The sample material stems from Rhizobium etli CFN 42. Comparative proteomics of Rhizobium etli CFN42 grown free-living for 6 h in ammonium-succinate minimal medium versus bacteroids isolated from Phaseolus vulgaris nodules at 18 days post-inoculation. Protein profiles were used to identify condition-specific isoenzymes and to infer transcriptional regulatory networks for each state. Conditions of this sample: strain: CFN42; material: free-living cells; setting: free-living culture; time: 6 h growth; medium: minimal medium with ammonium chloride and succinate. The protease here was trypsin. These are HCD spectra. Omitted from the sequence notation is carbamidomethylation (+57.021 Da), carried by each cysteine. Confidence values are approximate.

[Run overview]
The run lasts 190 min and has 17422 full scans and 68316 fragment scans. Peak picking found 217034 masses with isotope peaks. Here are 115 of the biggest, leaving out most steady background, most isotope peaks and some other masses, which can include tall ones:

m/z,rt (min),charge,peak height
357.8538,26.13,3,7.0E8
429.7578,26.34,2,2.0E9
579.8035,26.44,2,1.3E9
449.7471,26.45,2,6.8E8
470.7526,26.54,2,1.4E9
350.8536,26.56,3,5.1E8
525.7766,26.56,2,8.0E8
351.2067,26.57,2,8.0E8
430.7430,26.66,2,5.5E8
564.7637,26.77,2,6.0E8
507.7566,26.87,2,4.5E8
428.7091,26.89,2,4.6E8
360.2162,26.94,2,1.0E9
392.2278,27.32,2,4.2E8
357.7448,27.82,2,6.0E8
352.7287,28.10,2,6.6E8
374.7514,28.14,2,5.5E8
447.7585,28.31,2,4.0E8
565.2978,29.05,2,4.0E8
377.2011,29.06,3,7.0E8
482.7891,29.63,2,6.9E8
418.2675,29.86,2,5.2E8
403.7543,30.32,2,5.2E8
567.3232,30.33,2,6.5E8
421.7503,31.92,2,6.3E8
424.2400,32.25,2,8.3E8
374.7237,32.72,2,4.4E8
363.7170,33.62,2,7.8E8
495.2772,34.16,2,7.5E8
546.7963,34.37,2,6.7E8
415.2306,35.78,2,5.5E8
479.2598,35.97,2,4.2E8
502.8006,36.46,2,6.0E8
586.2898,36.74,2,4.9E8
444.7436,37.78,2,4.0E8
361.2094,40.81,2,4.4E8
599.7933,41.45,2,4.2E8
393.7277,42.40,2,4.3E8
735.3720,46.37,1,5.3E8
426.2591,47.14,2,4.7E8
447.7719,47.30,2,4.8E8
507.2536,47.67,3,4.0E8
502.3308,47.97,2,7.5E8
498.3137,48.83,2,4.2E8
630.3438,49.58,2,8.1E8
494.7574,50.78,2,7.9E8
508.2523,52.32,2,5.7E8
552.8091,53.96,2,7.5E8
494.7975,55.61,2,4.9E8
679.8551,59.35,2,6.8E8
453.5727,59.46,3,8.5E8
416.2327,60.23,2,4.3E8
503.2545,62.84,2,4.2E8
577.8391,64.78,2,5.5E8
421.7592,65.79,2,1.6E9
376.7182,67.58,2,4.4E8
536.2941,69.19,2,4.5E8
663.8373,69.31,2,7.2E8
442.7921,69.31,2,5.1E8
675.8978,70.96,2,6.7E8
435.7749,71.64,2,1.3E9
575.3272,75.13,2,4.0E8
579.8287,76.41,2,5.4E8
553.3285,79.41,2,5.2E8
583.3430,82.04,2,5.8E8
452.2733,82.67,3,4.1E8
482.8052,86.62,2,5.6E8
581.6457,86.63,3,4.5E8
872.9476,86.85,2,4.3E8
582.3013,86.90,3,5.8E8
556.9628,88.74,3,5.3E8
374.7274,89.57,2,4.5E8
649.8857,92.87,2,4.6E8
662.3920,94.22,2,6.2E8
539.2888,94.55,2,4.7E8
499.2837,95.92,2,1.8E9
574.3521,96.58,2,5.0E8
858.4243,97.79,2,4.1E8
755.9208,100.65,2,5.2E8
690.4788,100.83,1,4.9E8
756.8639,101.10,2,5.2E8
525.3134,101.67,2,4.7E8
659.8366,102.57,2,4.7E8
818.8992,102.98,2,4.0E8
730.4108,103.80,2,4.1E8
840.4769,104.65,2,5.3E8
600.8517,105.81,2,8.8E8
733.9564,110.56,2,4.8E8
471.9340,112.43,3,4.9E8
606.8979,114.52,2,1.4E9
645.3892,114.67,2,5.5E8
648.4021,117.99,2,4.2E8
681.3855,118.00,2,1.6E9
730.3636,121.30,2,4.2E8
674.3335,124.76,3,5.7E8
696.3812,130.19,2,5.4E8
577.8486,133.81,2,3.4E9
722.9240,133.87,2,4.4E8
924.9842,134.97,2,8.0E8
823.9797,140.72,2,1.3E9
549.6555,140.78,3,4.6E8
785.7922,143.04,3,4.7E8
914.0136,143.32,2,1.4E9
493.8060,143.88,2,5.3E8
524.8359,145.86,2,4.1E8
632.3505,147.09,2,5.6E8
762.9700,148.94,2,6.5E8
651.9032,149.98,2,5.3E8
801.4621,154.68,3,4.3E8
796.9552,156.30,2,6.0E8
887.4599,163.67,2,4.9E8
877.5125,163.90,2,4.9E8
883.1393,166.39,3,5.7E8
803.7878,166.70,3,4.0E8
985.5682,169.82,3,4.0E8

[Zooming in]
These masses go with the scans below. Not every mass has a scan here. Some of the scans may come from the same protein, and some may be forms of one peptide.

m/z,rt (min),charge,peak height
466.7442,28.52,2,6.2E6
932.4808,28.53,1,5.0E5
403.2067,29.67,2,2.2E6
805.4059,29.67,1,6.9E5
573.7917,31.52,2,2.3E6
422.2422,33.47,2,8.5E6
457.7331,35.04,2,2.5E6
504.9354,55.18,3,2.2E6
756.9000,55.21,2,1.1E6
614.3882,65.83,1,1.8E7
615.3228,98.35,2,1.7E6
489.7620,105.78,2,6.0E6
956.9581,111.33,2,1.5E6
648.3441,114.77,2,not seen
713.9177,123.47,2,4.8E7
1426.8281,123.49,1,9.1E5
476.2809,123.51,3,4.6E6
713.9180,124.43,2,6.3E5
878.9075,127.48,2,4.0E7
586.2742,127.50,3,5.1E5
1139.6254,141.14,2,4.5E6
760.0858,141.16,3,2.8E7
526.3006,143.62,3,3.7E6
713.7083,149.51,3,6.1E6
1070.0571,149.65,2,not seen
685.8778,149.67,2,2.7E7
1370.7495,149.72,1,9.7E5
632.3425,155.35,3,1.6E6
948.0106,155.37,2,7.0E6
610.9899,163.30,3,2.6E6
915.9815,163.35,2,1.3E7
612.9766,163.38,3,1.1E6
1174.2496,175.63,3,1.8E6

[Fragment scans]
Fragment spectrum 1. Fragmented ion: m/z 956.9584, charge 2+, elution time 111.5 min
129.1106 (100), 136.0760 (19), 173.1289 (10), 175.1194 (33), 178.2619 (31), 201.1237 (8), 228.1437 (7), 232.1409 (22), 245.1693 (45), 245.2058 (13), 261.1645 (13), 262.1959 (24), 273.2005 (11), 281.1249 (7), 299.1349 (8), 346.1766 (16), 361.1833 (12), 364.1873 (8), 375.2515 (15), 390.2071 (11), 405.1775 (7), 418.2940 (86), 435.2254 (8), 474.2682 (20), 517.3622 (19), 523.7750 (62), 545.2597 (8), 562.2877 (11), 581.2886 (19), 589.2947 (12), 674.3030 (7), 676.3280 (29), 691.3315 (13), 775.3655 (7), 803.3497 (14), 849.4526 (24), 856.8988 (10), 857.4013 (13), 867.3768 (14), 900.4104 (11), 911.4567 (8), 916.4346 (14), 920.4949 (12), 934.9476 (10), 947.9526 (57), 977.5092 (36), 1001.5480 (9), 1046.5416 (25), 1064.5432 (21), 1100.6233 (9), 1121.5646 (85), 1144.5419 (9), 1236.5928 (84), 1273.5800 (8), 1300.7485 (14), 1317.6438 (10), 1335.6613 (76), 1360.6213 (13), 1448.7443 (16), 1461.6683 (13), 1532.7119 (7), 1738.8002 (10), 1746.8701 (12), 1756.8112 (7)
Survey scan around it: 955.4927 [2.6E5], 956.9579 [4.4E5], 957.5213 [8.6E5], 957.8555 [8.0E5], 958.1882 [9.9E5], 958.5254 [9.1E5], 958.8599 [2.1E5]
Candidate: ISYATSEDLLEEACRR (99%)
Protein: Aminotransferase (aatAch, Q2K5X1)
Ions assigned: 175.12 = y1, 562.29 = y4, 691.33 = y5, 1046.54 = y8, 523.78 = y8(2+), 581.29 = y9(2+), 775.37 = y13(2+), 856.90 = y14(2+), 900.41 = y15(2+), 201.12 = b2, 364.19 = b3, 435.23 = b4, 867.38 = b8, 1738.80 = b15, 545.26 = y4-17, 674.30 = y5-17, 803.35 = y6-17, 916.43 = y7-17, 1144.54 = y9-17, 1273.58 = y10-17, 1360.62 = y11-17, 1461.67 = y12-17, 1532.71 = y13-17, 346.18 = b3-18, 173.13 = a2, 947.95 = parent-18(2+), 136.08 = immonium Y, 857.40 = y14(2+)+i

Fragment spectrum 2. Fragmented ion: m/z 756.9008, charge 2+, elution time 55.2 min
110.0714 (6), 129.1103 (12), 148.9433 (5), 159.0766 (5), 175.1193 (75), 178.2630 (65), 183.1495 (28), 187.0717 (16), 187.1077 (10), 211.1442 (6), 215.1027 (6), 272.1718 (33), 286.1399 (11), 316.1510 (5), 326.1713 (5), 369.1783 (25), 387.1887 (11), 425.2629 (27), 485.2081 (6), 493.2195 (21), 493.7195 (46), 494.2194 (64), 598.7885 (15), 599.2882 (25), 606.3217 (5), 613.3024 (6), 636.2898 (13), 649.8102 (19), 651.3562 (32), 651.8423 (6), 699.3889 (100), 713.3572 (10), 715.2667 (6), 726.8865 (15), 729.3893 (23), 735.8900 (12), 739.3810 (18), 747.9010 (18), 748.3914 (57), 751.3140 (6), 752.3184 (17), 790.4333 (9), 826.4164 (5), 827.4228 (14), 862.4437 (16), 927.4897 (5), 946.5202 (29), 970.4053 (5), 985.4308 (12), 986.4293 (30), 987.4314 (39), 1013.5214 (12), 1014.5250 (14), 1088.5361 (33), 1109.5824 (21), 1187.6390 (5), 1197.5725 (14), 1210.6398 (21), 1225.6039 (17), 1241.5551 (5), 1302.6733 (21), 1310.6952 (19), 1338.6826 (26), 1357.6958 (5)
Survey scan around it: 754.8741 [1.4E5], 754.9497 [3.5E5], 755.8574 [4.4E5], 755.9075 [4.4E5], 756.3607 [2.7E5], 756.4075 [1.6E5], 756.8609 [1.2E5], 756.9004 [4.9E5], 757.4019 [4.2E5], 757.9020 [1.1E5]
Candidate: DAVTYGVRPEHIR (98%)
Protein: Probable sugar ABC transporter, ATP-binding protein (RHE_PF00570, Q2JY78)
Ions assigned: 175.12 = y1, 425.26 = y3, 651.36 = y5, 699.39 = y12(2+), 187.07 = b2, 286.14 = b3, 387.19 = b4, 862.44 = b8, 1088.54 = b10, 1225.60 = b11, 613.30 = b11(2+), 1338.68 = b12, 790.43 = y6-17, 946.52 = y8-17, 1109.58 = y9-17, 1210.64 = y10-17, 369.18 = b4-18, 159.08 = a2, 1310.70 = a12, 747.90 = parent-18(2+), 748.39 = parent-17(2+), 110.07 = immonium H

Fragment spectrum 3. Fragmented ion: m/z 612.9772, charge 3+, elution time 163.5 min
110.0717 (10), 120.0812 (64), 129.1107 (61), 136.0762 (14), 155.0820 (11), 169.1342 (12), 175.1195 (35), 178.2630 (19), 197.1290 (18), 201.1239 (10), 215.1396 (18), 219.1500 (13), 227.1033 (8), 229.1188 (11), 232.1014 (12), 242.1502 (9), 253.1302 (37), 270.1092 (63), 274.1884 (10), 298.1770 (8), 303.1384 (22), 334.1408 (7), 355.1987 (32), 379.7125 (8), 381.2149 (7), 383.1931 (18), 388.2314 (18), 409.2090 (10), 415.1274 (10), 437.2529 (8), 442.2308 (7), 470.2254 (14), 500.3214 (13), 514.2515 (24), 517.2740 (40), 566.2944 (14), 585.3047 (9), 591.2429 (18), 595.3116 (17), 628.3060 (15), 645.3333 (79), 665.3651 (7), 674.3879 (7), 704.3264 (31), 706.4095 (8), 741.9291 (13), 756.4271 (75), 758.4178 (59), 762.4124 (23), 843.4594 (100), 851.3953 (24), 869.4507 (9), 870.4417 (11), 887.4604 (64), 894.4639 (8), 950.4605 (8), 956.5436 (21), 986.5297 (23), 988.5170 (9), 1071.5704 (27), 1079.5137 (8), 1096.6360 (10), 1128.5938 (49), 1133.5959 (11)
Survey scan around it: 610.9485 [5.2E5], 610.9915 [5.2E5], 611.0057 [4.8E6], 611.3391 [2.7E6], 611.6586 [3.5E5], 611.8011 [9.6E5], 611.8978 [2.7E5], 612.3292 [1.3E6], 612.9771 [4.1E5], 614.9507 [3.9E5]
Candidate: FADQEIFVEIQENVR (99%)
Protein: Ribose-phosphate pyrophosphokinase (prsAch, Q2K5U6)
Ions assigned: 175.12 = y1, 274.19 = y2, 388.23 = y3, 517.27 = y4, 645.33 = y5, 758.42 = y6, 379.71 = y6(2+), 887.46 = y7, 986.53 = y8, 1133.60 = y9, 334.14 = b3, 591.24 = b5, 704.33 = b6, 851.40 = b7, 950.46 = b8, 1079.51 = b9, 628.31 = y5-17, 869.45 = y7-18, 870.44 = y7-17, 120.08 = immonium F

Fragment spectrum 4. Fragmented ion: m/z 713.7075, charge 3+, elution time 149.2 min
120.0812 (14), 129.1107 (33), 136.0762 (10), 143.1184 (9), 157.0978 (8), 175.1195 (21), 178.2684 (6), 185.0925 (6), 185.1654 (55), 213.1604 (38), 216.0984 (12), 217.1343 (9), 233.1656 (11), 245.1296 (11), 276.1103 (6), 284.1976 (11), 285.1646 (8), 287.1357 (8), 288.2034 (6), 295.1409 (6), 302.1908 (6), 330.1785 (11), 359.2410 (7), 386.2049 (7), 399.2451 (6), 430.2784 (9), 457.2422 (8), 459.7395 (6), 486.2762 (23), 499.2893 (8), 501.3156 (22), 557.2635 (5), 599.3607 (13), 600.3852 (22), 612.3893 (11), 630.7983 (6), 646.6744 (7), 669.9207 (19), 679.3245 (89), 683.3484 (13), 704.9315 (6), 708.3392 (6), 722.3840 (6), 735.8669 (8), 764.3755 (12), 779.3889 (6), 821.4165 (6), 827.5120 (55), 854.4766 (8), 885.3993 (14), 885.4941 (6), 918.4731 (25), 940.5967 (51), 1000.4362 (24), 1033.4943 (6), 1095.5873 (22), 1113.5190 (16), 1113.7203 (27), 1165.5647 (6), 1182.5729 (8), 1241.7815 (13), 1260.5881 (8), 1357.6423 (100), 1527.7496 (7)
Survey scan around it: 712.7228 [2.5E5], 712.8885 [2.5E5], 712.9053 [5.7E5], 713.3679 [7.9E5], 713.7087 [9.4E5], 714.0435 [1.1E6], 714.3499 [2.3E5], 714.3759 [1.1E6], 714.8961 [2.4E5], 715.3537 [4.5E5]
Candidate: IVASQLGIPFIDSDHEIER (99%)
Protein: Shikimate kinase (aroK, A0AAN1BIL8)
Ions assigned: 175.12 = y1, 683.35 = y5, 1000.44 = y8, 1113.52 = y9, 557.26 = y9(2+), 1260.59 = y10, 630.80 = y10(2+), 1357.64 = y11, 679.32 = y11(2+), 735.87 = y12(2+), 1527.75 = y13, 764.38 = y13(2+), 213.16 = b2, 284.20 = b3, 499.29 = b5, 287.14 = y2-17, 185.17 = a2, 216.10 = internal SQ, 217.13 = internal PF-28, 245.13 = internal PF, 386.20 = internal VASQ, 120.08 = immonium F

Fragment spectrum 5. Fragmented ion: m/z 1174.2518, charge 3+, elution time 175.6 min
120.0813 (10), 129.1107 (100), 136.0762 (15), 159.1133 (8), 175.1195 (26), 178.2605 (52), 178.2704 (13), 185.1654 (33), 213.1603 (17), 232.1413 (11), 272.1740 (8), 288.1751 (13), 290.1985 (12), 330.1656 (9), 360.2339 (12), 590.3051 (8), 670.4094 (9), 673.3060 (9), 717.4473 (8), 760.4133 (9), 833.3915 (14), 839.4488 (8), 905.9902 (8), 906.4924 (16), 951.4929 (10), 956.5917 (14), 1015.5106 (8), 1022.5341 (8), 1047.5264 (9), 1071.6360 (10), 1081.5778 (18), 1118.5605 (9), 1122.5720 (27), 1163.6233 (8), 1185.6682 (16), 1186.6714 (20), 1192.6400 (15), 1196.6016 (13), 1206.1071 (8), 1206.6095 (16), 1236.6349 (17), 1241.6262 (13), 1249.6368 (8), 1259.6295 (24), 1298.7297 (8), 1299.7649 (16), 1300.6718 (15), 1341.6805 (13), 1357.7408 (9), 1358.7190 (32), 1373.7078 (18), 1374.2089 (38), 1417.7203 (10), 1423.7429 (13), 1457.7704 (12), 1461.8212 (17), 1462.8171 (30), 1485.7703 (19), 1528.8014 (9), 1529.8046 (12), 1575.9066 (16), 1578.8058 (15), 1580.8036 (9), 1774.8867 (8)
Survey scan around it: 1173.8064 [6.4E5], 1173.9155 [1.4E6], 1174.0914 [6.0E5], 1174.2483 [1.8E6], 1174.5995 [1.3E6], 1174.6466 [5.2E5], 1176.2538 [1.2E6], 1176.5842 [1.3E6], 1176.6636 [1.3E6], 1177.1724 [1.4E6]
Candidate: VIETDEDFVSELLESEGVAVVHGSAFGLGPNFR picked at isotope +1 (90%)
Protein: Aminotransferase (aatAch, Q2K5X1)
Ions assigned: 175.12 = y1, 590.31 = y5, 760.41 = y7, 1122.57 = y11, 1259.63 = y12, 1457.77 = y14, 1528.80 = y15, 1015.51 = y20(2+), 1236.63 = y24(2+), 213.16 = b2, 1241.63 = y12-18, 1341.68 = y13-17, 185.17 = a2, 330.17 = internal SEL, 120.08 = immonium F, 1529.80 = y15+i

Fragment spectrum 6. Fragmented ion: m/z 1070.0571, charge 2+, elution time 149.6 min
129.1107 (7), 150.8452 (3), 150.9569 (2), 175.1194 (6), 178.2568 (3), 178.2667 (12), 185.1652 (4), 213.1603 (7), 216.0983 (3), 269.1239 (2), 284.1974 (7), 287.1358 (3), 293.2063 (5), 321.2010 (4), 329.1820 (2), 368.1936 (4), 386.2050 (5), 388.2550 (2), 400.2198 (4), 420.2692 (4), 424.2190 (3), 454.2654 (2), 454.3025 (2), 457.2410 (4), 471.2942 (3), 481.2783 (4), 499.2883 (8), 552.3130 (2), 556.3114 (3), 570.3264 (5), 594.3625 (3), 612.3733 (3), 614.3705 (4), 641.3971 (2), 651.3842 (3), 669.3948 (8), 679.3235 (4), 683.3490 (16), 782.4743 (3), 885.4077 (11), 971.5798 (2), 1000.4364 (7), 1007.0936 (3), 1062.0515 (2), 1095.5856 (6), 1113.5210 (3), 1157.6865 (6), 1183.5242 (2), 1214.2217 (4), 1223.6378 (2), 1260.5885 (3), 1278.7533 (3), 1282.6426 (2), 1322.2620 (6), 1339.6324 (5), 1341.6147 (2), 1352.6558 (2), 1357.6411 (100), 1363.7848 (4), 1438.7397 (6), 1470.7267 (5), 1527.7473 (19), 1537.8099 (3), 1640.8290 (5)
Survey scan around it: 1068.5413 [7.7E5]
Same neutral mass as scan 4, at another charge and at about the same time. The peaks in common include that scan's y1, y5, y8, y9, y10, y11, y11(2+) and y13.
Candidate: IVASQLGIPFIDSDHEIER (99%)
Protein: Shikimate kinase (aroK, A0AAN1BIL8)
Ions assigned: 175.12 = y1, 683.35 = y5, 885.41 = y7, 1000.44 = y8, 1113.52 = y9, 1260.59 = y10, 1357.64 = y11, 679.32 = y11(2+), 1470.73 = y12, 1527.75 = y13, 1640.83 = y14, 213.16 = b2, 284.20 = b3, 499.29 = b5, 612.37 = b6, 669.39 = b7, 782.47 = b8, 287.14 = y2-17, 400.22 = y3-17, 1339.63 = y11-18, 481.28 = b5-18, 594.36 = b6-18, 651.38 = b7-18, 185.17 = a2, 471.29 = a5, 641.40 = a7, 216.10 = internal SQ, 329.18 = internal SQL, 386.21 = internal VASQ

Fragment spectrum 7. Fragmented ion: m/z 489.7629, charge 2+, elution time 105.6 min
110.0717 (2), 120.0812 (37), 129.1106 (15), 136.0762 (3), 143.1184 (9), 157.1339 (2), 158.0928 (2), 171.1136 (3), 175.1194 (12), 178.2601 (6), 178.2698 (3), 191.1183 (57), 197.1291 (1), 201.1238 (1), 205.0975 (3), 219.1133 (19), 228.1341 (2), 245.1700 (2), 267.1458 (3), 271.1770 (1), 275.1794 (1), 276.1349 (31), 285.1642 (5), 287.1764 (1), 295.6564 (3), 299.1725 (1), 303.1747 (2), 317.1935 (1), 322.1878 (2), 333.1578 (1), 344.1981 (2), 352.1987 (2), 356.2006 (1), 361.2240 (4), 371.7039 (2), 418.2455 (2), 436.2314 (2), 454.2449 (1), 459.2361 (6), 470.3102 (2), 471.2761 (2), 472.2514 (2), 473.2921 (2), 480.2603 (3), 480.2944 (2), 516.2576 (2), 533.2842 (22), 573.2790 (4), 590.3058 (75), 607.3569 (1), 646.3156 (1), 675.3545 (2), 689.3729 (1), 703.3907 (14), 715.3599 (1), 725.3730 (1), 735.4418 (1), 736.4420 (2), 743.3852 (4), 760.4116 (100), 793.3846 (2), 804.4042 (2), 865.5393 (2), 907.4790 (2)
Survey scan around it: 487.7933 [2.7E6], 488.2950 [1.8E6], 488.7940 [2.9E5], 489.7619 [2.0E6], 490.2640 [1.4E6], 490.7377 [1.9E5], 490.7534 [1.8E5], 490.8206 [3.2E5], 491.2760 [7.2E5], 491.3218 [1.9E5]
Candidate: AFGLGPNFR (99%)
Protein: Aminotransferase (aatAch, Q2K5X1)
Ions assigned: 175.12 = y1, 322.19 = y2, 436.23 = y3, 533.28 = y4, 267.15 = y4(2+), 590.31 = y5, 295.66 = y5(2+), 703.39 = y6, 352.20 = y6(2+), 760.41 = y7, 907.48 = y8, 454.24 = y8(2+), 219.11 = b2, 276.13 = b3, 804.40 = b8, 158.09 = y1-17, 516.26 = y4-17, 573.28 = y5-17, 743.39 = y7-17, 191.12 = a2, 143.12 = internal GL-28, 171.11 = internal GL, 205.10 = internal FG, 228.13 = internal GLG, 120.08 = immonium F

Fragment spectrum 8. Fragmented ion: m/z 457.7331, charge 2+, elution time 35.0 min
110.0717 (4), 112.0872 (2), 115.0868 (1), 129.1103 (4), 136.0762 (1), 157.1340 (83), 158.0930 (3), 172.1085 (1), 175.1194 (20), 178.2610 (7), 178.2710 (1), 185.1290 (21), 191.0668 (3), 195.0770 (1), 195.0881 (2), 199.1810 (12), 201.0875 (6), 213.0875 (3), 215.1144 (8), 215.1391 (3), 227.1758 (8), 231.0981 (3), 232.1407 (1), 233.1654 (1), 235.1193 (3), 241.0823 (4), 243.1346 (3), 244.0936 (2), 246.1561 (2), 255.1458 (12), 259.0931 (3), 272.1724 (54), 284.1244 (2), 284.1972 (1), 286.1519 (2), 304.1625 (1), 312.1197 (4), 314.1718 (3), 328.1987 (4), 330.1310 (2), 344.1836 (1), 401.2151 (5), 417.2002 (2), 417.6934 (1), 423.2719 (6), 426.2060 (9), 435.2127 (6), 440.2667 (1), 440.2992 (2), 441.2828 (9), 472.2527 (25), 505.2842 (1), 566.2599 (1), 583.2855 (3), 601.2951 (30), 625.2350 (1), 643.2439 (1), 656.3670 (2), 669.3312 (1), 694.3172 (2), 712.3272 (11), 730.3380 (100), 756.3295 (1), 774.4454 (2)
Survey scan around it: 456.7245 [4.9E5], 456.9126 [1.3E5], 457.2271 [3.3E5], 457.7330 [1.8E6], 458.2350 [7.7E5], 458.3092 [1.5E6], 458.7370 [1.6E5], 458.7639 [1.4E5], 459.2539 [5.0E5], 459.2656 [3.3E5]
Candidate: AIEEAEPR (99%)
Protein: Glycosyltransferase protein (RHE_PE00036, Q2K029)
Ions assigned: 175.12 = y1, 272.17 = y2, 401.22 = y3, 472.25 = y4, 601.30 = y5, 730.34 = y6, 185.13 = b2, 314.17 = b3, 158.09 = y1-17, 255.15 = y2-17, 583.29 = y5-18, 712.33 = y6-18, 157.13 = a2, 201.09 = internal EA, 215.14 = internal IE-28, 231.10 = internal EE-28, 241.08 = internal EE-18, 243.13 = internal IE, 259.09 = internal EE, 312.12 = internal EEA-18, 330.13 = internal EEA, 112.09 = immonium R-17

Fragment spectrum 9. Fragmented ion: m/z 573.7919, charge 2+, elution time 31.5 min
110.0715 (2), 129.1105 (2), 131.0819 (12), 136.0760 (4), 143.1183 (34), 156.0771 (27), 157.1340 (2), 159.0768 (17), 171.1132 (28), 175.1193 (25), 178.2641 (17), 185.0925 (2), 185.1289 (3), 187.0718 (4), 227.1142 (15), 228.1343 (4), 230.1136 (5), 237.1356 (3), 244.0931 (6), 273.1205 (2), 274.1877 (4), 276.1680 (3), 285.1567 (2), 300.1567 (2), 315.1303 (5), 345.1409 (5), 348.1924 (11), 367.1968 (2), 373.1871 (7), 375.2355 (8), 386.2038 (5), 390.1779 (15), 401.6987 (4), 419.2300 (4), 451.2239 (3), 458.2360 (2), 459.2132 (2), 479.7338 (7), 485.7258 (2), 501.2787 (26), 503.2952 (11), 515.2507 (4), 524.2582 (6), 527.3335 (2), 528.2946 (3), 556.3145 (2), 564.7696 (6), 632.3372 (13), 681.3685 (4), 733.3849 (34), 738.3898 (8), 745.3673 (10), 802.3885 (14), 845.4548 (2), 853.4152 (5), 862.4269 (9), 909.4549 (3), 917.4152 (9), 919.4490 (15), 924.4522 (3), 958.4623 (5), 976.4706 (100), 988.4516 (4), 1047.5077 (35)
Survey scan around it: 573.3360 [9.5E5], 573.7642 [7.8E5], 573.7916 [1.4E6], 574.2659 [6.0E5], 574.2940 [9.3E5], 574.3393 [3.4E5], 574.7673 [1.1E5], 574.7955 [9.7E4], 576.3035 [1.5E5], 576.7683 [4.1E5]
Candidate: VAGGETEQTVR (99%)
Protein: Glycosyltransferase protein (RHE_PE00036, Q2K029)
Ions assigned: 175.12 = y1, 274.19 = y2, 375.24 = y3, 503.30 = y4, 632.34 = y5, 733.38 = y6, 367.20 = y6(2+), 862.43 = y7, 919.45 = y8, 976.47 = y9, 1047.51 = y10, 524.26 = y10(2+), 171.11 = b2, 228.13 = b3, 285.16 = b4, 515.25 = b6, 451.22 = y8-18(2+), 958.46 = y9-18, 479.73 = y9-18(2+), 143.12 = a2, 159.08 = internal GE-28, 187.07 = internal GE, 230.11 = internal QT, 244.09 = internal GGE, 315.13 = internal AGGE, 345.14 = internal GGET

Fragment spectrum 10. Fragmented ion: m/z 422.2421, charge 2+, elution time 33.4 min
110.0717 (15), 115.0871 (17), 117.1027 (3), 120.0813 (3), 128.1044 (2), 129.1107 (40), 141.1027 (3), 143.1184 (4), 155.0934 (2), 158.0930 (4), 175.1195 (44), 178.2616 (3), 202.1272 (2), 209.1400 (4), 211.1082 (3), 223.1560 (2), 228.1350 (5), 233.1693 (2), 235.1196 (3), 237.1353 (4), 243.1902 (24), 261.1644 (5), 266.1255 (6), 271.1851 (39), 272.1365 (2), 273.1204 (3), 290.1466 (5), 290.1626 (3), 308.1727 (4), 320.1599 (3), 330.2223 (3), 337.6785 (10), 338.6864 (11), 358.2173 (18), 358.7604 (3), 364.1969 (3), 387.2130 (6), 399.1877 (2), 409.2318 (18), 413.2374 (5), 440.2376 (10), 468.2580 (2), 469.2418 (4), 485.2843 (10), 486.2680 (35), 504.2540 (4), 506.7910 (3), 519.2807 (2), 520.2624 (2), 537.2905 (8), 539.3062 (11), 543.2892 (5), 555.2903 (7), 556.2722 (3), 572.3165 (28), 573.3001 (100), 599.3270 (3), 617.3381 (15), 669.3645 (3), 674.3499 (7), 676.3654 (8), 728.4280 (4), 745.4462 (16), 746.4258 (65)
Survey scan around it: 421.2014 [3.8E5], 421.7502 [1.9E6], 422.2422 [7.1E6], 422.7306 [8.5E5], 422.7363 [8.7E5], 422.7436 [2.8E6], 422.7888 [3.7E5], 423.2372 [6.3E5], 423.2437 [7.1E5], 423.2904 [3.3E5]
Candidate: ILMPVDR (75%)
Protein: Na+/bile acid cotransporter protein (RHE_CH03570, Q2K4B0), if the peptide is right
Ions assigned: 175.12 = y1, 290.15 = y2, 486.27 = y4, 358.22 = b3, 669.36 = b6, 158.09 = y1-17, 272.14 = y2-18, 273.12 = y2-17, 468.26 = y4-18, 469.24 = y4-17, 330.22 = a3, 413.24 = parent-18(2+)

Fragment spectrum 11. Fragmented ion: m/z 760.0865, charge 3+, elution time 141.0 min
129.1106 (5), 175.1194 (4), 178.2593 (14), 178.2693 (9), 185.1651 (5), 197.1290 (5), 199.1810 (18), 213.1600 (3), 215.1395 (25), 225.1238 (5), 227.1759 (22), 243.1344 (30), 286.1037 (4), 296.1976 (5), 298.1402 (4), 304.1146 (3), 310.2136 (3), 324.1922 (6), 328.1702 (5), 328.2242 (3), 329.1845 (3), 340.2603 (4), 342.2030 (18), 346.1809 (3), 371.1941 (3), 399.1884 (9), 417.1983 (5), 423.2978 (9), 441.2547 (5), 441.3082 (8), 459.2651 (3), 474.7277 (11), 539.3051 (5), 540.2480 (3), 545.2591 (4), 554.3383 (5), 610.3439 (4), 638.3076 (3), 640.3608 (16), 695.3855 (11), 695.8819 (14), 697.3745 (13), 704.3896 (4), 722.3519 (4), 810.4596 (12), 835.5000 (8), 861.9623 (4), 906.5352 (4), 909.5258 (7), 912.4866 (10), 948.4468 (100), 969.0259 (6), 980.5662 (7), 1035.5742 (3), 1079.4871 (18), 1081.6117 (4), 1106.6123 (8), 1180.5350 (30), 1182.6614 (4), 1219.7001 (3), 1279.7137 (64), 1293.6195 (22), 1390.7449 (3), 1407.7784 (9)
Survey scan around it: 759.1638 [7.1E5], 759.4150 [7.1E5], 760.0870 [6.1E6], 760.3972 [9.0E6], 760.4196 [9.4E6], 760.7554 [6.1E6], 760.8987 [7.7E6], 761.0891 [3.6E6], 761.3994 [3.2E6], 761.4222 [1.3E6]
Candidate: ELVITDSIQPTTAVLSAHNIR (99%)
Protein: Ribose-phosphate pyrophosphokinase (prsAch, Q2K5U6)
Ions assigned: 175.12 = y1, 539.31 = y4, 610.34 = y5, 697.37 = y6, 810.46 = y7, 909.53 = y8, 980.57 = y9, 1081.61 = y10, 1182.66 = y11, 1279.71 = y12, 640.36 = y12(2+), 1407.78 = y13, 704.39 = y13(2+), 861.96 = y16(2+), 912.49 = y17(2+), 969.03 = y18(2+), 243.13 = b2, 342.20 = b3, 1390.74 = y13-17, 695.39 = y13-18(2+), 695.88 = y13-17(2+), 225.12 = b2-18, 324.19 = b3-18, 215.14 = a2, 185.17 = internal LV-28, 213.16 = internal LV, 286.10 = internal TDS-18, 304.11 = internal TDS, 329.18 = internal SIQ, 371.19 = internal PTTA, 417.20 = internal ITDS
Likely also present: LILTMPETMSVER, 2+, precursor 760.40. Ions: 227.18 = b2, 340.26 = b3, 441.31 = b4, 722.35 = y6, 948.45 = y8, 1079.49 = y9, 1180.54 = y10, 1293.62 = y11

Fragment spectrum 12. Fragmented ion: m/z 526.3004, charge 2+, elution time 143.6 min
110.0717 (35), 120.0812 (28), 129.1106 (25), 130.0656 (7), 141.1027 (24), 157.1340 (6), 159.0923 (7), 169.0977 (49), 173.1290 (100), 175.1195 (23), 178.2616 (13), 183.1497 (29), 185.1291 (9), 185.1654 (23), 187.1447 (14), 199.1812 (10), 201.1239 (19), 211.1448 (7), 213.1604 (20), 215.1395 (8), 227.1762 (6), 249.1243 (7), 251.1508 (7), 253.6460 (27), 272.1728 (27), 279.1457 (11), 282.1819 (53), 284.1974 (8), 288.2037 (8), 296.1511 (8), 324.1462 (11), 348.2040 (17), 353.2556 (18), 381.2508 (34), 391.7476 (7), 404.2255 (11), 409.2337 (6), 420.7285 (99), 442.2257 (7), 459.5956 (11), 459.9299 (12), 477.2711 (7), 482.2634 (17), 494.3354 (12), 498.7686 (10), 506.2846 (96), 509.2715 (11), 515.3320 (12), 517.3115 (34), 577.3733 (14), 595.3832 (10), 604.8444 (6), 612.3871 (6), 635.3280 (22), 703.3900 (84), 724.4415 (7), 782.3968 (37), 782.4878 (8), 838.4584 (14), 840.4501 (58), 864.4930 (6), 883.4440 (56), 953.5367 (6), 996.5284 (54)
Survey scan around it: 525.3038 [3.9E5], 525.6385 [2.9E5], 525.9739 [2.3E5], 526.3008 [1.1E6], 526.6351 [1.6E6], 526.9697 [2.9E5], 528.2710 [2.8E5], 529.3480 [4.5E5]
Candidate: no reliable match

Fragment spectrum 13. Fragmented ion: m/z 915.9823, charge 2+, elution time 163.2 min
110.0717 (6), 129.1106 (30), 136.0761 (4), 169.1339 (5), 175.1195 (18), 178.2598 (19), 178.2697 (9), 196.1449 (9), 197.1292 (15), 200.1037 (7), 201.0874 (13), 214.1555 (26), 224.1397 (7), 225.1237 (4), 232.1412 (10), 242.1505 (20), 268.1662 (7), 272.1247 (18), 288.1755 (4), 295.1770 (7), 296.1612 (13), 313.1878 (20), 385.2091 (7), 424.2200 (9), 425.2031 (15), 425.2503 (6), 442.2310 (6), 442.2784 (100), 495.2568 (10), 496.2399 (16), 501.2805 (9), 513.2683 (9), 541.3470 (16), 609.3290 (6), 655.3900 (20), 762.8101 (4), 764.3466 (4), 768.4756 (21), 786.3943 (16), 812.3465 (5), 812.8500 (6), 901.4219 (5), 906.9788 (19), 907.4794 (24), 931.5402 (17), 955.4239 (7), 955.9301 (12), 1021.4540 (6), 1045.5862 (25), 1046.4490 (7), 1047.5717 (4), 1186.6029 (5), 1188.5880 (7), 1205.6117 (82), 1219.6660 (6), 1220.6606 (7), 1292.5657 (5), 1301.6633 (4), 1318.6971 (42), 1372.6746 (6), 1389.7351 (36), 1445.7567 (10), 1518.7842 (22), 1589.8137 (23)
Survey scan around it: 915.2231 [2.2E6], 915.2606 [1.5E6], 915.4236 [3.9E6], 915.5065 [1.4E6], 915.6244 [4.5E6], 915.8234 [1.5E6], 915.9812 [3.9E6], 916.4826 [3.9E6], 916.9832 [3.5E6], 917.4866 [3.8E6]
Candidate: QLAEAICNYLNVPLGR (99%)
Protein: Ribose-phosphate pyrophosphokinase (prsAch, Q2K5U6)
Ions assigned: 175.12 = y1, 232.14 = y2, 442.28 = y4, 541.35 = y5, 655.39 = y6, 768.48 = y7, 931.54 = y8, 1045.59 = y9, 1205.61 = y10, 1318.70 = y11, 1389.74 = y12, 1518.78 = y13, 1589.81 = y14, 242.15 = b2, 313.19 = b3, 442.23 = b4, 513.27 = b5, 425.25 = y4-17, 1188.59 = y10-17, 1301.66 = y11-17, 224.14 = b2-18, 225.12 = b2-17, 295.18 = b3-18, 296.16 = b3-17, 424.22 = b4-18, 425.20 = b4-17, 495.26 = b5-18, 496.24 = b5-17, 609.33 = b6-17, 214.16 = a2, 906.98 = parent-18(2+), 169.13 = internal VP-28, 197.13 = internal VP, 201.09 = internal AE, 268.17 = internal PLG, 272.12 = internal AEA, 385.21 = internal LAEA, 136.08 = immonium Y, 907.48 = parent-18(2+)+i

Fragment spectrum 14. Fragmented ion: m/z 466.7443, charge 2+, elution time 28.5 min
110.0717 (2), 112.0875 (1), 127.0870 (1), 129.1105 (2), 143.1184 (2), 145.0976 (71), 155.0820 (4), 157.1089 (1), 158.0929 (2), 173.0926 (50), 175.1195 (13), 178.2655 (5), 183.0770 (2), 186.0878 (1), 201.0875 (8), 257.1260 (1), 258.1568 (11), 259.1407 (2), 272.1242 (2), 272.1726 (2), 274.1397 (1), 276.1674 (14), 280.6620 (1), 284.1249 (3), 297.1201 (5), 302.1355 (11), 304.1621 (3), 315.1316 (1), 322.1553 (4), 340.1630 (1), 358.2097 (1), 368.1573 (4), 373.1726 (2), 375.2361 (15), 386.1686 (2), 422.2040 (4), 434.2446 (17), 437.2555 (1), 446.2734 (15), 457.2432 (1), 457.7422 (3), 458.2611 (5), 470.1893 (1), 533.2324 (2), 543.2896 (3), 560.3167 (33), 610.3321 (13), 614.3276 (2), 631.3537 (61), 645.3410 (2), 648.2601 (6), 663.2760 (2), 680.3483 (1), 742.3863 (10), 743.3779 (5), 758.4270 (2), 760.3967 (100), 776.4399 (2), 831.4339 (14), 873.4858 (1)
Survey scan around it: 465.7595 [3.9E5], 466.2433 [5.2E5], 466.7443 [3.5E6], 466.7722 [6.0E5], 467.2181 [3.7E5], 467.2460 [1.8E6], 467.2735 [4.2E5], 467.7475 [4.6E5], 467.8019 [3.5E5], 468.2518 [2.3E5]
Candidate: TAEANAVTR (99%)
Protein: Xylose transport system permease protein XylH (xylH, Q2K5E7)
Ions assigned: 175.12 = y1, 276.17 = y2, 375.24 = y3, 446.27 = y4, 560.32 = y5, 280.66 = y5(2+), 631.35 = y6, 760.40 = y7, 831.43 = y8, 173.09 = b2, 302.14 = b3, 373.17 = b4, 157.11 = y1-18, 158.09 = y1-17, 258.16 = y2-18, 259.14 = y2-17, 358.21 = y3-17, 543.29 = y5-17, 614.33 = y6-17, 742.39 = y7-18, 155.08 = b2-18, 284.12 = b3-18, 470.19 = b5-17, 145.10 = a2, 274.14 = a3, 457.74 = parent-18(2+), 183.08 = internal AE-18, 186.09 = internal AN, 201.09 = internal AE, 257.13 = internal ANA, 272.12 = internal AEA, 297.12 = internal EAN-18, 315.13 = internal EAN, 386.17 = internal AEAN, 112.09 = immonium R-17

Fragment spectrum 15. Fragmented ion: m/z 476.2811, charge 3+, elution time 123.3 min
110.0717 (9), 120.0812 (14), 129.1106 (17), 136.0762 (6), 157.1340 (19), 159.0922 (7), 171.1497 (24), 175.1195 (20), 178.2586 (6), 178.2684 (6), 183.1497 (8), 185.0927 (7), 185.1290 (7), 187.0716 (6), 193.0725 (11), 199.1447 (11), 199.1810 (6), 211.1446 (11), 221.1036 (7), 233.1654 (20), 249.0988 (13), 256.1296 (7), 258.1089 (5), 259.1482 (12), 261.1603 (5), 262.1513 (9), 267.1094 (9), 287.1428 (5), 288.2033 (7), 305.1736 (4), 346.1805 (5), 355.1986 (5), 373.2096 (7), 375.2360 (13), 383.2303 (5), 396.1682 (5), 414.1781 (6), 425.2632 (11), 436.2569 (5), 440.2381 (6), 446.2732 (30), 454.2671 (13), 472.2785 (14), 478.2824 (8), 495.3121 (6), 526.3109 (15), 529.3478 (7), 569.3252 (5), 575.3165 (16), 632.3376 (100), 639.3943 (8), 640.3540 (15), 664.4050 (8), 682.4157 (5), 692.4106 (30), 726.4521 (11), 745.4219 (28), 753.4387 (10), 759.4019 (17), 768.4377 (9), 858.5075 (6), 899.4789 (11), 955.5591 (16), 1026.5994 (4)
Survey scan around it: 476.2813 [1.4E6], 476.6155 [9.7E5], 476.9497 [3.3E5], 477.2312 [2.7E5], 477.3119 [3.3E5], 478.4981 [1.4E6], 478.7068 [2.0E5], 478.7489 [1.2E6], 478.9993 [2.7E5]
Candidate: VVTTAPLIGEAISR (99%)
Protein: Ribose-phosphate pyrophosphokinase (prsAch, Q2K5U6)
Ions assigned: 175.12 = y1, 262.15 = y2, 375.24 = y3, 446.27 = y4, 575.32 = y5, 632.34 = y6, 745.42 = y7, 858.51 = y8, 955.56 = y9, 478.28 = y9(2+), 1026.60 = y10, 199.14 = b2, 472.28 = b5, 569.33 = b6, 682.42 = b7, 383.23 = b4-18, 454.27 = b5-18, 664.41 = b7-18, 171.15 = a2, 157.13 = internal AI-28, 183.15 = internal PL-28, 185.13 = internal AI, 187.07 = internal GE, 211.14 = internal PL, 258.11 = internal GEA, 373.21 = internal VTTA

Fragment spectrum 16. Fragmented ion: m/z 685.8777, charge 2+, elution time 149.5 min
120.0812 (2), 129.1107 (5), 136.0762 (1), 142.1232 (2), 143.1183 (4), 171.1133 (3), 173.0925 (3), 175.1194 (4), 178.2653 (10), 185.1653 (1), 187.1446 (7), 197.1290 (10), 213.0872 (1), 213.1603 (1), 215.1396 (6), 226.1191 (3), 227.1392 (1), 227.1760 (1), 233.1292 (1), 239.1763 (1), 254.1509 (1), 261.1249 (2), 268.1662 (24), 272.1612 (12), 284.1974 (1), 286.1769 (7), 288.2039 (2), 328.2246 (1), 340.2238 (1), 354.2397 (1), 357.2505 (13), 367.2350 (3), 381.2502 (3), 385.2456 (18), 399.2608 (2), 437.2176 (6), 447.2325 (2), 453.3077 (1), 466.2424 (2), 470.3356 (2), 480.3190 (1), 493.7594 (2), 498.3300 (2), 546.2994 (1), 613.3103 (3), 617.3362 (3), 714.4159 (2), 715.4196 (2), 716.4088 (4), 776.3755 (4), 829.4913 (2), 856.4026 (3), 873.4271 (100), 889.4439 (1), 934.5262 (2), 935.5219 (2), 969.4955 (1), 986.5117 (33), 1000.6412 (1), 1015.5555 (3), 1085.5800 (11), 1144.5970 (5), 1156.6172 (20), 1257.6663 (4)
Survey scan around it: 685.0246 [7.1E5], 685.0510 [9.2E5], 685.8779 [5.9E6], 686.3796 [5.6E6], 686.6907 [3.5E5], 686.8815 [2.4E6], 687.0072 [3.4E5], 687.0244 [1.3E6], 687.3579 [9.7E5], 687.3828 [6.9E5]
Candidate: ITAVLPYFGYAR (99%)
Protein: Ribose-phosphate pyrophosphokinase (prsAch, Q2K5U6)
Ions assigned: 175.12 = y1, 466.24 = y4, 613.31 = y5, 776.38 = y6, 873.43 = y7, 437.22 = y7(2+), 986.51 = y8, 493.76 = y8(2+), 1085.58 = y9, 1156.62 = y10, 1257.67 = y11, 215.14 = b2, 286.18 = b3, 385.25 = b4, 498.33 = b5, 856.40 = y7-17, 197.13 = b2-18, 268.17 = b3-18, 367.24 = b4-18, 480.32 = b5-18, 187.14 = a2, 357.25 = a4, 470.34 = a5, 143.12 = internal AV-28, 171.11 = internal AV, 173.09 = internal TA, 185.17 = internal VL-28, 213.16 = internal VL, 233.13 = internal PY-28, 254.15 = internal TAV-18, 261.12 = internal PY, 272.16 = internal TAV, 284.20 = internal AVL, 381.25 = internal AVLP, 120.08 = immonium F, 136.08 = immonium Y

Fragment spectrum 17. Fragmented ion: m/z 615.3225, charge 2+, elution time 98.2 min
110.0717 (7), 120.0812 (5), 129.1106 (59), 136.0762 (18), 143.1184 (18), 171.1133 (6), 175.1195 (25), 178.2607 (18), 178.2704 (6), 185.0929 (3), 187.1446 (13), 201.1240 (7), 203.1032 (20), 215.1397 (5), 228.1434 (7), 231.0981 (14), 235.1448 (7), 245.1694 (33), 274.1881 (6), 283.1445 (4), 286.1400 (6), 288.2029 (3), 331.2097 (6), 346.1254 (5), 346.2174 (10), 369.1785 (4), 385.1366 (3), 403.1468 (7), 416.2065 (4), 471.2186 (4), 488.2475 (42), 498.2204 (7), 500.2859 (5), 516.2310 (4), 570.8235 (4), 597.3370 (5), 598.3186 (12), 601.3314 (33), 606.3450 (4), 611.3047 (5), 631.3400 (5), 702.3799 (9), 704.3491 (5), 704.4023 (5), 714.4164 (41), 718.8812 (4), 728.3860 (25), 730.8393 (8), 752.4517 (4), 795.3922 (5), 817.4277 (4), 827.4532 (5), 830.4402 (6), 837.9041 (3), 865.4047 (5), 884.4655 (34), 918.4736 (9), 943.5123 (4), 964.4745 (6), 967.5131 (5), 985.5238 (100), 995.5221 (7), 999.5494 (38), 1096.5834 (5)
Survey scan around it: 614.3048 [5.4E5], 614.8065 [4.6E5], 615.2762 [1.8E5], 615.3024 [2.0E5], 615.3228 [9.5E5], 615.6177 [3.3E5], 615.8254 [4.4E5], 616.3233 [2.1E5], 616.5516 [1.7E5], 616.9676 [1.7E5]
Candidate: TEDGLLLPSER (99%)
Protein: Probable sugar ABC transporter, ATP-binding protein (RHE_PF00570, Q2JY78)
Ions assigned: 175.12 = y1, 488.25 = y4, 601.33 = y5, 714.42 = y6, 999.55 = y9, 231.10 = b2, 346.13 = b3, 403.15 = b4, 516.23 = b5, 471.22 = y4-17, 385.14 = b4-18, 498.22 = b5-18, 611.30 = b6-18, 203.10 = a2, 286.14 = internal DGL

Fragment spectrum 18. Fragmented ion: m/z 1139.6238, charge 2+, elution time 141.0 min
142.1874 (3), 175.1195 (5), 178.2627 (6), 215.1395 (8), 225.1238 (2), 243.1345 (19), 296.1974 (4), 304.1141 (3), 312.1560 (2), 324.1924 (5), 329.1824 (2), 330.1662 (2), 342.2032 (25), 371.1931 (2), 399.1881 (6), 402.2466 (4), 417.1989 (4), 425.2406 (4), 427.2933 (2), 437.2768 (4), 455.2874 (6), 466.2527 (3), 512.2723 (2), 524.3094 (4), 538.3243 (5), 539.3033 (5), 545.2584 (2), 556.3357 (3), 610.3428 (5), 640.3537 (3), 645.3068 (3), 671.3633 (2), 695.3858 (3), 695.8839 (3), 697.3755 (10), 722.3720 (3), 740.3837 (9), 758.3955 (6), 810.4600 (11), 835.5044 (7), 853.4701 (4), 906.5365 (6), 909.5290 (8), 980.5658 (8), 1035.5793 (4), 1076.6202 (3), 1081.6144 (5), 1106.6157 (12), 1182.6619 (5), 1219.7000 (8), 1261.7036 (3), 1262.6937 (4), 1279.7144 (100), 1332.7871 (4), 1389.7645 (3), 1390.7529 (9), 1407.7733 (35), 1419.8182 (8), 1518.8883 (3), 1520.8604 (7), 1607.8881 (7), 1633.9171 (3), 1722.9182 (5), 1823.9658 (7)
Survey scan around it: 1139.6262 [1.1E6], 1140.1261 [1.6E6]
The same neutral mass as scan 11, in a different charge state and at about the same time. Recurring here: that scan's y6, y7, y8, y9, y10, y11, y12 and y13.
Candidate: ELVITDSIQPTTAVLSAHNIR (99%)
Protein: Ribose-phosphate pyrophosphokinase (prsAch, Q2K5U6)
Ions assigned: 175.12 = y1, 402.25 = y3, 539.30 = y4, 610.34 = y5, 697.38 = y6, 810.46 = y7, 909.53 = y8, 980.57 = y9, 1081.61 = y10, 1182.66 = y11, 1279.71 = y12, 1407.77 = y13, 1520.86 = y14, 1607.89 = y15, 1722.92 = y16, 1823.97 = y17, 243.13 = b2, 342.20 = b3, 455.29 = b4, 556.34 = b5, 671.36 = b6, 758.40 = b7, 1261.70 = y12-18, 1262.69 = y12-17, 1389.76 = y13-18, 1390.75 = y13-17, 695.39 = y13-18(2+), 695.88 = y13-17(2+), 225.12 = b2-18, 324.19 = b3-18, 437.28 = b4-18, 538.32 = b5-18, 740.38 = b7-18, 853.47 = b8-18, 215.14 = a2, 427.29 = a4, 304.11 = internal TDS, 312.16 = internal ITD-18, 329.18 = internal SIQ, 330.17 = internal ITD, 371.19 = internal PTTA, 417.20 = internal ITDS

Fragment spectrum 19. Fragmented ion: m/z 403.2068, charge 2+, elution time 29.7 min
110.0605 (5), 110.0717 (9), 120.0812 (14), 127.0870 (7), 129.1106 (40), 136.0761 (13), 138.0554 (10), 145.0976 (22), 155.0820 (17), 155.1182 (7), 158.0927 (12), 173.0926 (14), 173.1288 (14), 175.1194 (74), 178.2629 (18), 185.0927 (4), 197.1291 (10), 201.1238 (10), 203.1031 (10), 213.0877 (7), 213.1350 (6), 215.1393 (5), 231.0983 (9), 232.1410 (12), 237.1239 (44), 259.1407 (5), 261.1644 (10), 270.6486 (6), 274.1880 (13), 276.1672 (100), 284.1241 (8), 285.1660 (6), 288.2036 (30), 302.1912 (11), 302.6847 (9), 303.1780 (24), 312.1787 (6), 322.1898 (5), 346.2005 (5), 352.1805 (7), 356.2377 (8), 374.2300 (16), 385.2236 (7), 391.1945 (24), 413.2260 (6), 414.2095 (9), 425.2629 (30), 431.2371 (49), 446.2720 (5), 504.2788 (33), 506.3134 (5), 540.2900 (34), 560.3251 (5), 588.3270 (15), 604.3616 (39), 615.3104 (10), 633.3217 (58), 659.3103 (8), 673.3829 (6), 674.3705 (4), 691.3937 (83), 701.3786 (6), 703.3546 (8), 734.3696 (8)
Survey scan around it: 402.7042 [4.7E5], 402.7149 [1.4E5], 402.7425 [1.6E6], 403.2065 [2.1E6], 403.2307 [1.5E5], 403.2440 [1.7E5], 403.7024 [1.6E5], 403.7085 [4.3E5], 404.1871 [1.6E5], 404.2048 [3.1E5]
Candidate: ATEIDTR (98%)
Protein: Xylose transport system permease protein XylH (xylH, Q2K5E7)
Ions assigned: 175.12 = y1, 276.17 = y2, 391.19 = y3, 504.28 = y4, 633.32 = y5, 734.37 = y6, 173.09 = b2, 158.09 = y1-17, 259.14 = y2-17, 615.31 = y5-18, 155.08 = b2-18, 284.12 = b3-18, 145.10 = a2

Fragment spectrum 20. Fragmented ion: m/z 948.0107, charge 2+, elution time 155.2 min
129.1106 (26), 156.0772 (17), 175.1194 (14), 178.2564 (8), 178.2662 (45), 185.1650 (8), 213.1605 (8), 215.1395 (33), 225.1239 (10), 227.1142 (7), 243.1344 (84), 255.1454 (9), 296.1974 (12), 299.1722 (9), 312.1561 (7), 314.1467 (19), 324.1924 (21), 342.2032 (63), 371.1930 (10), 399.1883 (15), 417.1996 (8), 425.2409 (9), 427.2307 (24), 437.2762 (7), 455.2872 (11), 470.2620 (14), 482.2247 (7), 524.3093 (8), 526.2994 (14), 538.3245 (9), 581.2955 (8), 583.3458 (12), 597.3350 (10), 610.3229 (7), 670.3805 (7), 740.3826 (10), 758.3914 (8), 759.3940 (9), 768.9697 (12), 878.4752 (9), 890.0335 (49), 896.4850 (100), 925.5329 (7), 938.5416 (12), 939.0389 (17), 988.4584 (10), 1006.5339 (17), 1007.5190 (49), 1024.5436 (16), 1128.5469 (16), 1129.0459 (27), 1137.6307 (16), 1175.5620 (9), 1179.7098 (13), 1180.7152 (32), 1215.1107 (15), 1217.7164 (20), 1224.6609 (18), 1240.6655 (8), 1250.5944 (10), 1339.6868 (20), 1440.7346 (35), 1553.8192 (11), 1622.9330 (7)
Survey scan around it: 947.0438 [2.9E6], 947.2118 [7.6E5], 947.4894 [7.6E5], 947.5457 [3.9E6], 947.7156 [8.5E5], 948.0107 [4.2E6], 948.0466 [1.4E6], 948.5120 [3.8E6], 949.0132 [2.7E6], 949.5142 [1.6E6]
Compared with scan 18, the neutral mass is about 383.23 Da lighter. Shared peaks include scan 18's b2, b3, b4 and b7. Moved by the same mass: scan 18's y4 to 156.08 (y1 here), y5 to 227.11 (y2 here), y6 to 314.15 (y3 here), y7 to 427.23 (y4 here), y8 to 526.30 (y5 here).
Candidate: ELVITDSIQPTTAVLSAH (99%)
Protein: Ribose-phosphate pyrophosphokinase (prsAch, Q2K5U6)
Ions assigned: 156.08 = y1, 227.11 = y2, 314.15 = y3, 427.23 = y4, 526.30 = y5, 597.34 = y6, 896.49 = y9, 1024.54 = y10, 1137.63 = y11, 1224.66 = y12, 1339.69 = y13, 1440.73 = y14, 1553.82 = y15, 243.13 = b2, 342.20 = b3, 455.29 = b4, 758.39 = b7, 878.48 = y9-18, 1006.53 = y10-18, 1007.52 = y10-17, 225.12 = b2-18, 324.19 = b3-18, 437.28 = b4-18, 538.32 = b5-18, 740.38 = b7-18, 215.14 = a2, 185.17 = internal LV-28, 213.16 = internal LV, 371.19 = internal PTTA, 417.20 = internal ITDS, 470.26 = internal PTTAV, 583.35 = internal PTTAVL

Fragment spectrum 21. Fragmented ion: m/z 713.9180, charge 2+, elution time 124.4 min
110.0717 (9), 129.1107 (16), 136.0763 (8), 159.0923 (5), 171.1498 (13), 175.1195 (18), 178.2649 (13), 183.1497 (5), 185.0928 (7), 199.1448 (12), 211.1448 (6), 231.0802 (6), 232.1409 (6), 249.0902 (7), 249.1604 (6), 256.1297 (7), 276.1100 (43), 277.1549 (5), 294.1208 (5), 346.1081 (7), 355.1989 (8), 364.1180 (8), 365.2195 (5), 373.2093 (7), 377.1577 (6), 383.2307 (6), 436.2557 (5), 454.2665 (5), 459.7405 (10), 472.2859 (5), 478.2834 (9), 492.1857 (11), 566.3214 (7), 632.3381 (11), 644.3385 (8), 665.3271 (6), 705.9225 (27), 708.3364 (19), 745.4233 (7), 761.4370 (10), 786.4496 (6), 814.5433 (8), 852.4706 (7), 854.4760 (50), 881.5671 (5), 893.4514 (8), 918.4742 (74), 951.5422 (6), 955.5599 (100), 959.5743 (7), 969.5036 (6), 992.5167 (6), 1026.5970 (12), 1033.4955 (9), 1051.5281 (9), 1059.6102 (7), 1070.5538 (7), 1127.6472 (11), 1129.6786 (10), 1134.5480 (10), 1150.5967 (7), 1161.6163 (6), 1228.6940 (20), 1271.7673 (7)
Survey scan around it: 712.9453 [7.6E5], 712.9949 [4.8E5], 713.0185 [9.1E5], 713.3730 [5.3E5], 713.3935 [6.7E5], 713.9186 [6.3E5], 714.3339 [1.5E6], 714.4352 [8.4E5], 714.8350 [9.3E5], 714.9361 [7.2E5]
The same neutral mass as scan 15, at another charge. Recurring here: that scan's b2, y1, y6, y7, y9, y9(2+) and y10.
Candidate: VVTTAPLIGEAISR (99%)
Protein: Ribose-phosphate pyrophosphokinase (prsAch, Q2K5U6)
Ions assigned: 175.12 = y1, 632.34 = y6, 745.42 = y7, 955.56 = y9, 478.28 = y9(2+), 1026.60 = y10, 1127.65 = y11, 1228.69 = y12, 199.14 = b2, 383.23 = b4-18, 454.27 = b5-18, 171.15 = a2, 373.21 = internal VTTA

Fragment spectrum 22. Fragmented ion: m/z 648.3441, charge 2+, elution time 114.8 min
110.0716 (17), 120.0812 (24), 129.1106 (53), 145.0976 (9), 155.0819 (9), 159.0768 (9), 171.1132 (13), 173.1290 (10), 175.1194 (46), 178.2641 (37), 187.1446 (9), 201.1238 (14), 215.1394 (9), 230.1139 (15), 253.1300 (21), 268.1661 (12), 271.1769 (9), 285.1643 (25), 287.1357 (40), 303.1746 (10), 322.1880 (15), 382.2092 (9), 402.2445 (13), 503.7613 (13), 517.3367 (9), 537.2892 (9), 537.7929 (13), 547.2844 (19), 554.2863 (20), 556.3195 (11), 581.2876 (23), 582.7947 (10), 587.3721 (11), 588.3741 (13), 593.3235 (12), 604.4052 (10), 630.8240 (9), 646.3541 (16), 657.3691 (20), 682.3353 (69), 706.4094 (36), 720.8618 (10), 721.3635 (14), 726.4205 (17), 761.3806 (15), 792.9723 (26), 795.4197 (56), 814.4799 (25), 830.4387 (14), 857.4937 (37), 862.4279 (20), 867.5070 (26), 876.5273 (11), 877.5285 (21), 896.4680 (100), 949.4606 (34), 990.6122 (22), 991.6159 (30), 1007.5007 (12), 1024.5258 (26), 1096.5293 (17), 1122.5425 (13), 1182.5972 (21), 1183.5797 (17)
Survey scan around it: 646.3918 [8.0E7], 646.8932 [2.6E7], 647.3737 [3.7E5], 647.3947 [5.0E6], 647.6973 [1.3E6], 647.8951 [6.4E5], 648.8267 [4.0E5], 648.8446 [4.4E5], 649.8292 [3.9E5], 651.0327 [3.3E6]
Candidate: LGTQTLTCVFR (99%)
Protein: Probable sugar ABC transporter, ATP-binding protein (RHE_PF00570, Q2JY78)
Ions assigned: 175.12 = y1, 322.19 = y2, 581.29 = y4, 682.34 = y5, 795.42 = y6, 896.47 = y7, 1024.53 = y8, 1182.60 = y10, 171.11 = b2, 1007.50 = y8-17, 503.76 = y8-18(2+), 554.29 = y9-18(2+), 582.79 = y10-18(2+), 382.21 = b4-18, 287.14 = internal GTQ, 120.08 = immonium F

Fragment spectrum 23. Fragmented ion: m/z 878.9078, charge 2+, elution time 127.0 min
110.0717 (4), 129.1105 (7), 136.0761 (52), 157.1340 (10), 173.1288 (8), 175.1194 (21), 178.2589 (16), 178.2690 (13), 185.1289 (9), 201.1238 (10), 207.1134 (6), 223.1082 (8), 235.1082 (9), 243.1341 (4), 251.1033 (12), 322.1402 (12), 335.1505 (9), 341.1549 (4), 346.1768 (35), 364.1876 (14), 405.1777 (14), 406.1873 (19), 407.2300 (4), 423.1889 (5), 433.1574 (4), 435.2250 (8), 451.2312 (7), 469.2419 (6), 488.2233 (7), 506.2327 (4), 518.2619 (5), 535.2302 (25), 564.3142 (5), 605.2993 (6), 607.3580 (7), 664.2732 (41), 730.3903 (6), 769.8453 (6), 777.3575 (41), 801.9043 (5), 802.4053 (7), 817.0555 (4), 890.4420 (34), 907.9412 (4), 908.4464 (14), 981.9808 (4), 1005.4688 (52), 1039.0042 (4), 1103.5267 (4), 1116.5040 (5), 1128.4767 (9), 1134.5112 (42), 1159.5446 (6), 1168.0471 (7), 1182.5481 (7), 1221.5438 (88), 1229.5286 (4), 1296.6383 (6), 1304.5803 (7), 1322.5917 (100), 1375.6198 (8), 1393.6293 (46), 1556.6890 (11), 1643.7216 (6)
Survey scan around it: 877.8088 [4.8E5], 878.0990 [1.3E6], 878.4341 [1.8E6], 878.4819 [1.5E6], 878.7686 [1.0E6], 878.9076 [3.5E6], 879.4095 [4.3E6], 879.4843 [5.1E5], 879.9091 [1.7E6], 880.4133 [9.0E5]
Relative to scan 1, the neutral mass is about 156.10 Da lighter. The peaks in common include that scan's b2, b3, b4 and y1. Moved by the same mass: scan 1's y4 to 406.19 (y3 here), y5 to 535.23 (y4 here), y8 to 890.44 (y7 here).
Candidate: ISYATSEDLLEEACR (99%)
Protein: Aminotransferase (aatAch, Q2K5X1)
Ions assigned: 175.12 = y1, 335.15 = y2, 406.19 = y3, 535.23 = y4, 664.27 = y5, 777.36 = y6, 890.44 = y7, 1005.47 = y8, 1134.51 = y9, 1221.54 = y10, 1322.59 = y11, 1393.63 = y12, 1556.69 = y13, 1643.72 = y14, 201.12 = b2, 364.19 = b3, 435.23 = b4, 1116.50 = y9-18, 1304.58 = y11-18, 1375.62 = y12-18, 769.85 = y13-18(2+), 346.18 = b3-18, 518.26 = b5-18, 605.30 = b6-18, 173.13 = a2, 407.23 = a4, 207.11 = internal YA-28, 223.11 = internal SY-28, 235.11 = internal YA, 243.13 = internal LE, 251.10 = internal SY, 322.14 = internal SYA, 423.19 = internal SYAT, 433.16 = internal TSED, 136.08 = immonium Y

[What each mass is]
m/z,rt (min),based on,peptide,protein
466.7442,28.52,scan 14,TAEANAVTR,xylH
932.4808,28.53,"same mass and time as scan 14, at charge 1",TAEANAVTR,xylH
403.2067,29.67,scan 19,ATEIDTR,xylH
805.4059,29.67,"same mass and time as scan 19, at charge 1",ATEIDTR,xylH
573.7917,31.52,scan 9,VAGGETEQTVR,Glycosyltransferase protein (Q2K029)
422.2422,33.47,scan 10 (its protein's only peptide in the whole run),ILMPVDR (uncertain),"Na+/bile acid cotransporter protein (Q2K4B0), if the peptide is right (rests on one peptide)"
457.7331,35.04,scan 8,AIEEAEPR,Glycosyltransferase protein (Q2K029)
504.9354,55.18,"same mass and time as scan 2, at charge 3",DAVTYGVRPEHIR,"Probable sugar ABC transporter, ATP-binding protein (Q2JY78)"
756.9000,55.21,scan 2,DAVTYGVRPEHIR,"Probable sugar ABC transporter, ATP-binding protein (Q2JY78)"
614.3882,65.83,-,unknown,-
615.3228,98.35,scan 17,TEDGLLLPSER,"Probable sugar ABC transporter, ATP-binding protein (Q2JY78)"
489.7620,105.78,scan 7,AFGLGPNFR,aatAch
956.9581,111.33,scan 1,ISYATSEDLLEEACRR,aatAch
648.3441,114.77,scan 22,LGTQTLTCVFR,"Probable sugar ABC transporter, ATP-binding protein (Q2JY78)"
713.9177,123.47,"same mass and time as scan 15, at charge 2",VVTTAPLIGEAISR,prsAch
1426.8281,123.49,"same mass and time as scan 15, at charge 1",VVTTAPLIGEAISR,prsAch
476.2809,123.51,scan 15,VVTTAPLIGEAISR,prsAch
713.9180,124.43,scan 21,VVTTAPLIGEAISR,prsAch
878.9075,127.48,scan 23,ISYATSEDLLEEACR,aatAch
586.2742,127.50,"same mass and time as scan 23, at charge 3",ISYATSEDLLEEACR,aatAch
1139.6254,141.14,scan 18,ELVITDSIQPTTAVLSAHNIR,prsAch
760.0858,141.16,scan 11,ELVITDSIQPTTAVLSAHNIR,prsAch
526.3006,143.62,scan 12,unknown,-
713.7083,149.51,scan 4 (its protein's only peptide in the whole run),IVASQLGIPFIDSDHEIER,aroK (rests on one peptide)
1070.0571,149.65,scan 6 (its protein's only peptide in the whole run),IVASQLGIPFIDSDHEIER,aroK (rests on one peptide)
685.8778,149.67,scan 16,ITAVLPYFGYAR,prsAch
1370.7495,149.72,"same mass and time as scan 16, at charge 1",ITAVLPYFGYAR,prsAch
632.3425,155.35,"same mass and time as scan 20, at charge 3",ELVITDSIQPTTAVLSAH,prsAch
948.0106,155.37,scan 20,ELVITDSIQPTTAVLSAH,prsAch
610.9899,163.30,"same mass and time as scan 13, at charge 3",QLAEAICNYLNVPLGR,prsAch
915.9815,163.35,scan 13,QLAEAICNYLNVPLGR,prsAch
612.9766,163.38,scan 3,FADQEIFVEIQENVR,prsAch
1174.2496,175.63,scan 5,VIETDEDFVSELLESEGVAVVHGSAFGLGPNFR picked at isotope +1,aatAch

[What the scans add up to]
- Scans 1, 5, 7 and 23: 4 peptides of Aminotransferase (aatAch, Q2K5X1). These scans cover residues 343-391 of its 400 residues.
- Scans 2, 17 and 22: 3 peptides of Probable sugar ABC transporter, ATP-binding protein (RHE_PF00570, Q2JY78). These scans cover residues 253-263, 267-279 and 305-315 of its 353 residues.
- Scans 3, 11, 13, 15, 16, 18, 20 and 21: 6 peptides of Ribose-phosphate pyrophosphokinase (prsAch, Q2K5U6). These scans cover residues 11-26, 32-46, 82-93 and 264-298 of its 310 residues.
- Scans 8 and 9: 2 peptides of Glycosyltransferase protein (RHE_PE00036, Q2K029). These scans cover residues 125-132 and 309-319 of its 381 residues.
- Scans 14 and 19: 2 peptides of Xylose transport system permease protein XylH (xylH, Q2K5E7). These scans cover residues 65-73 and 77-83 of its 487 residues.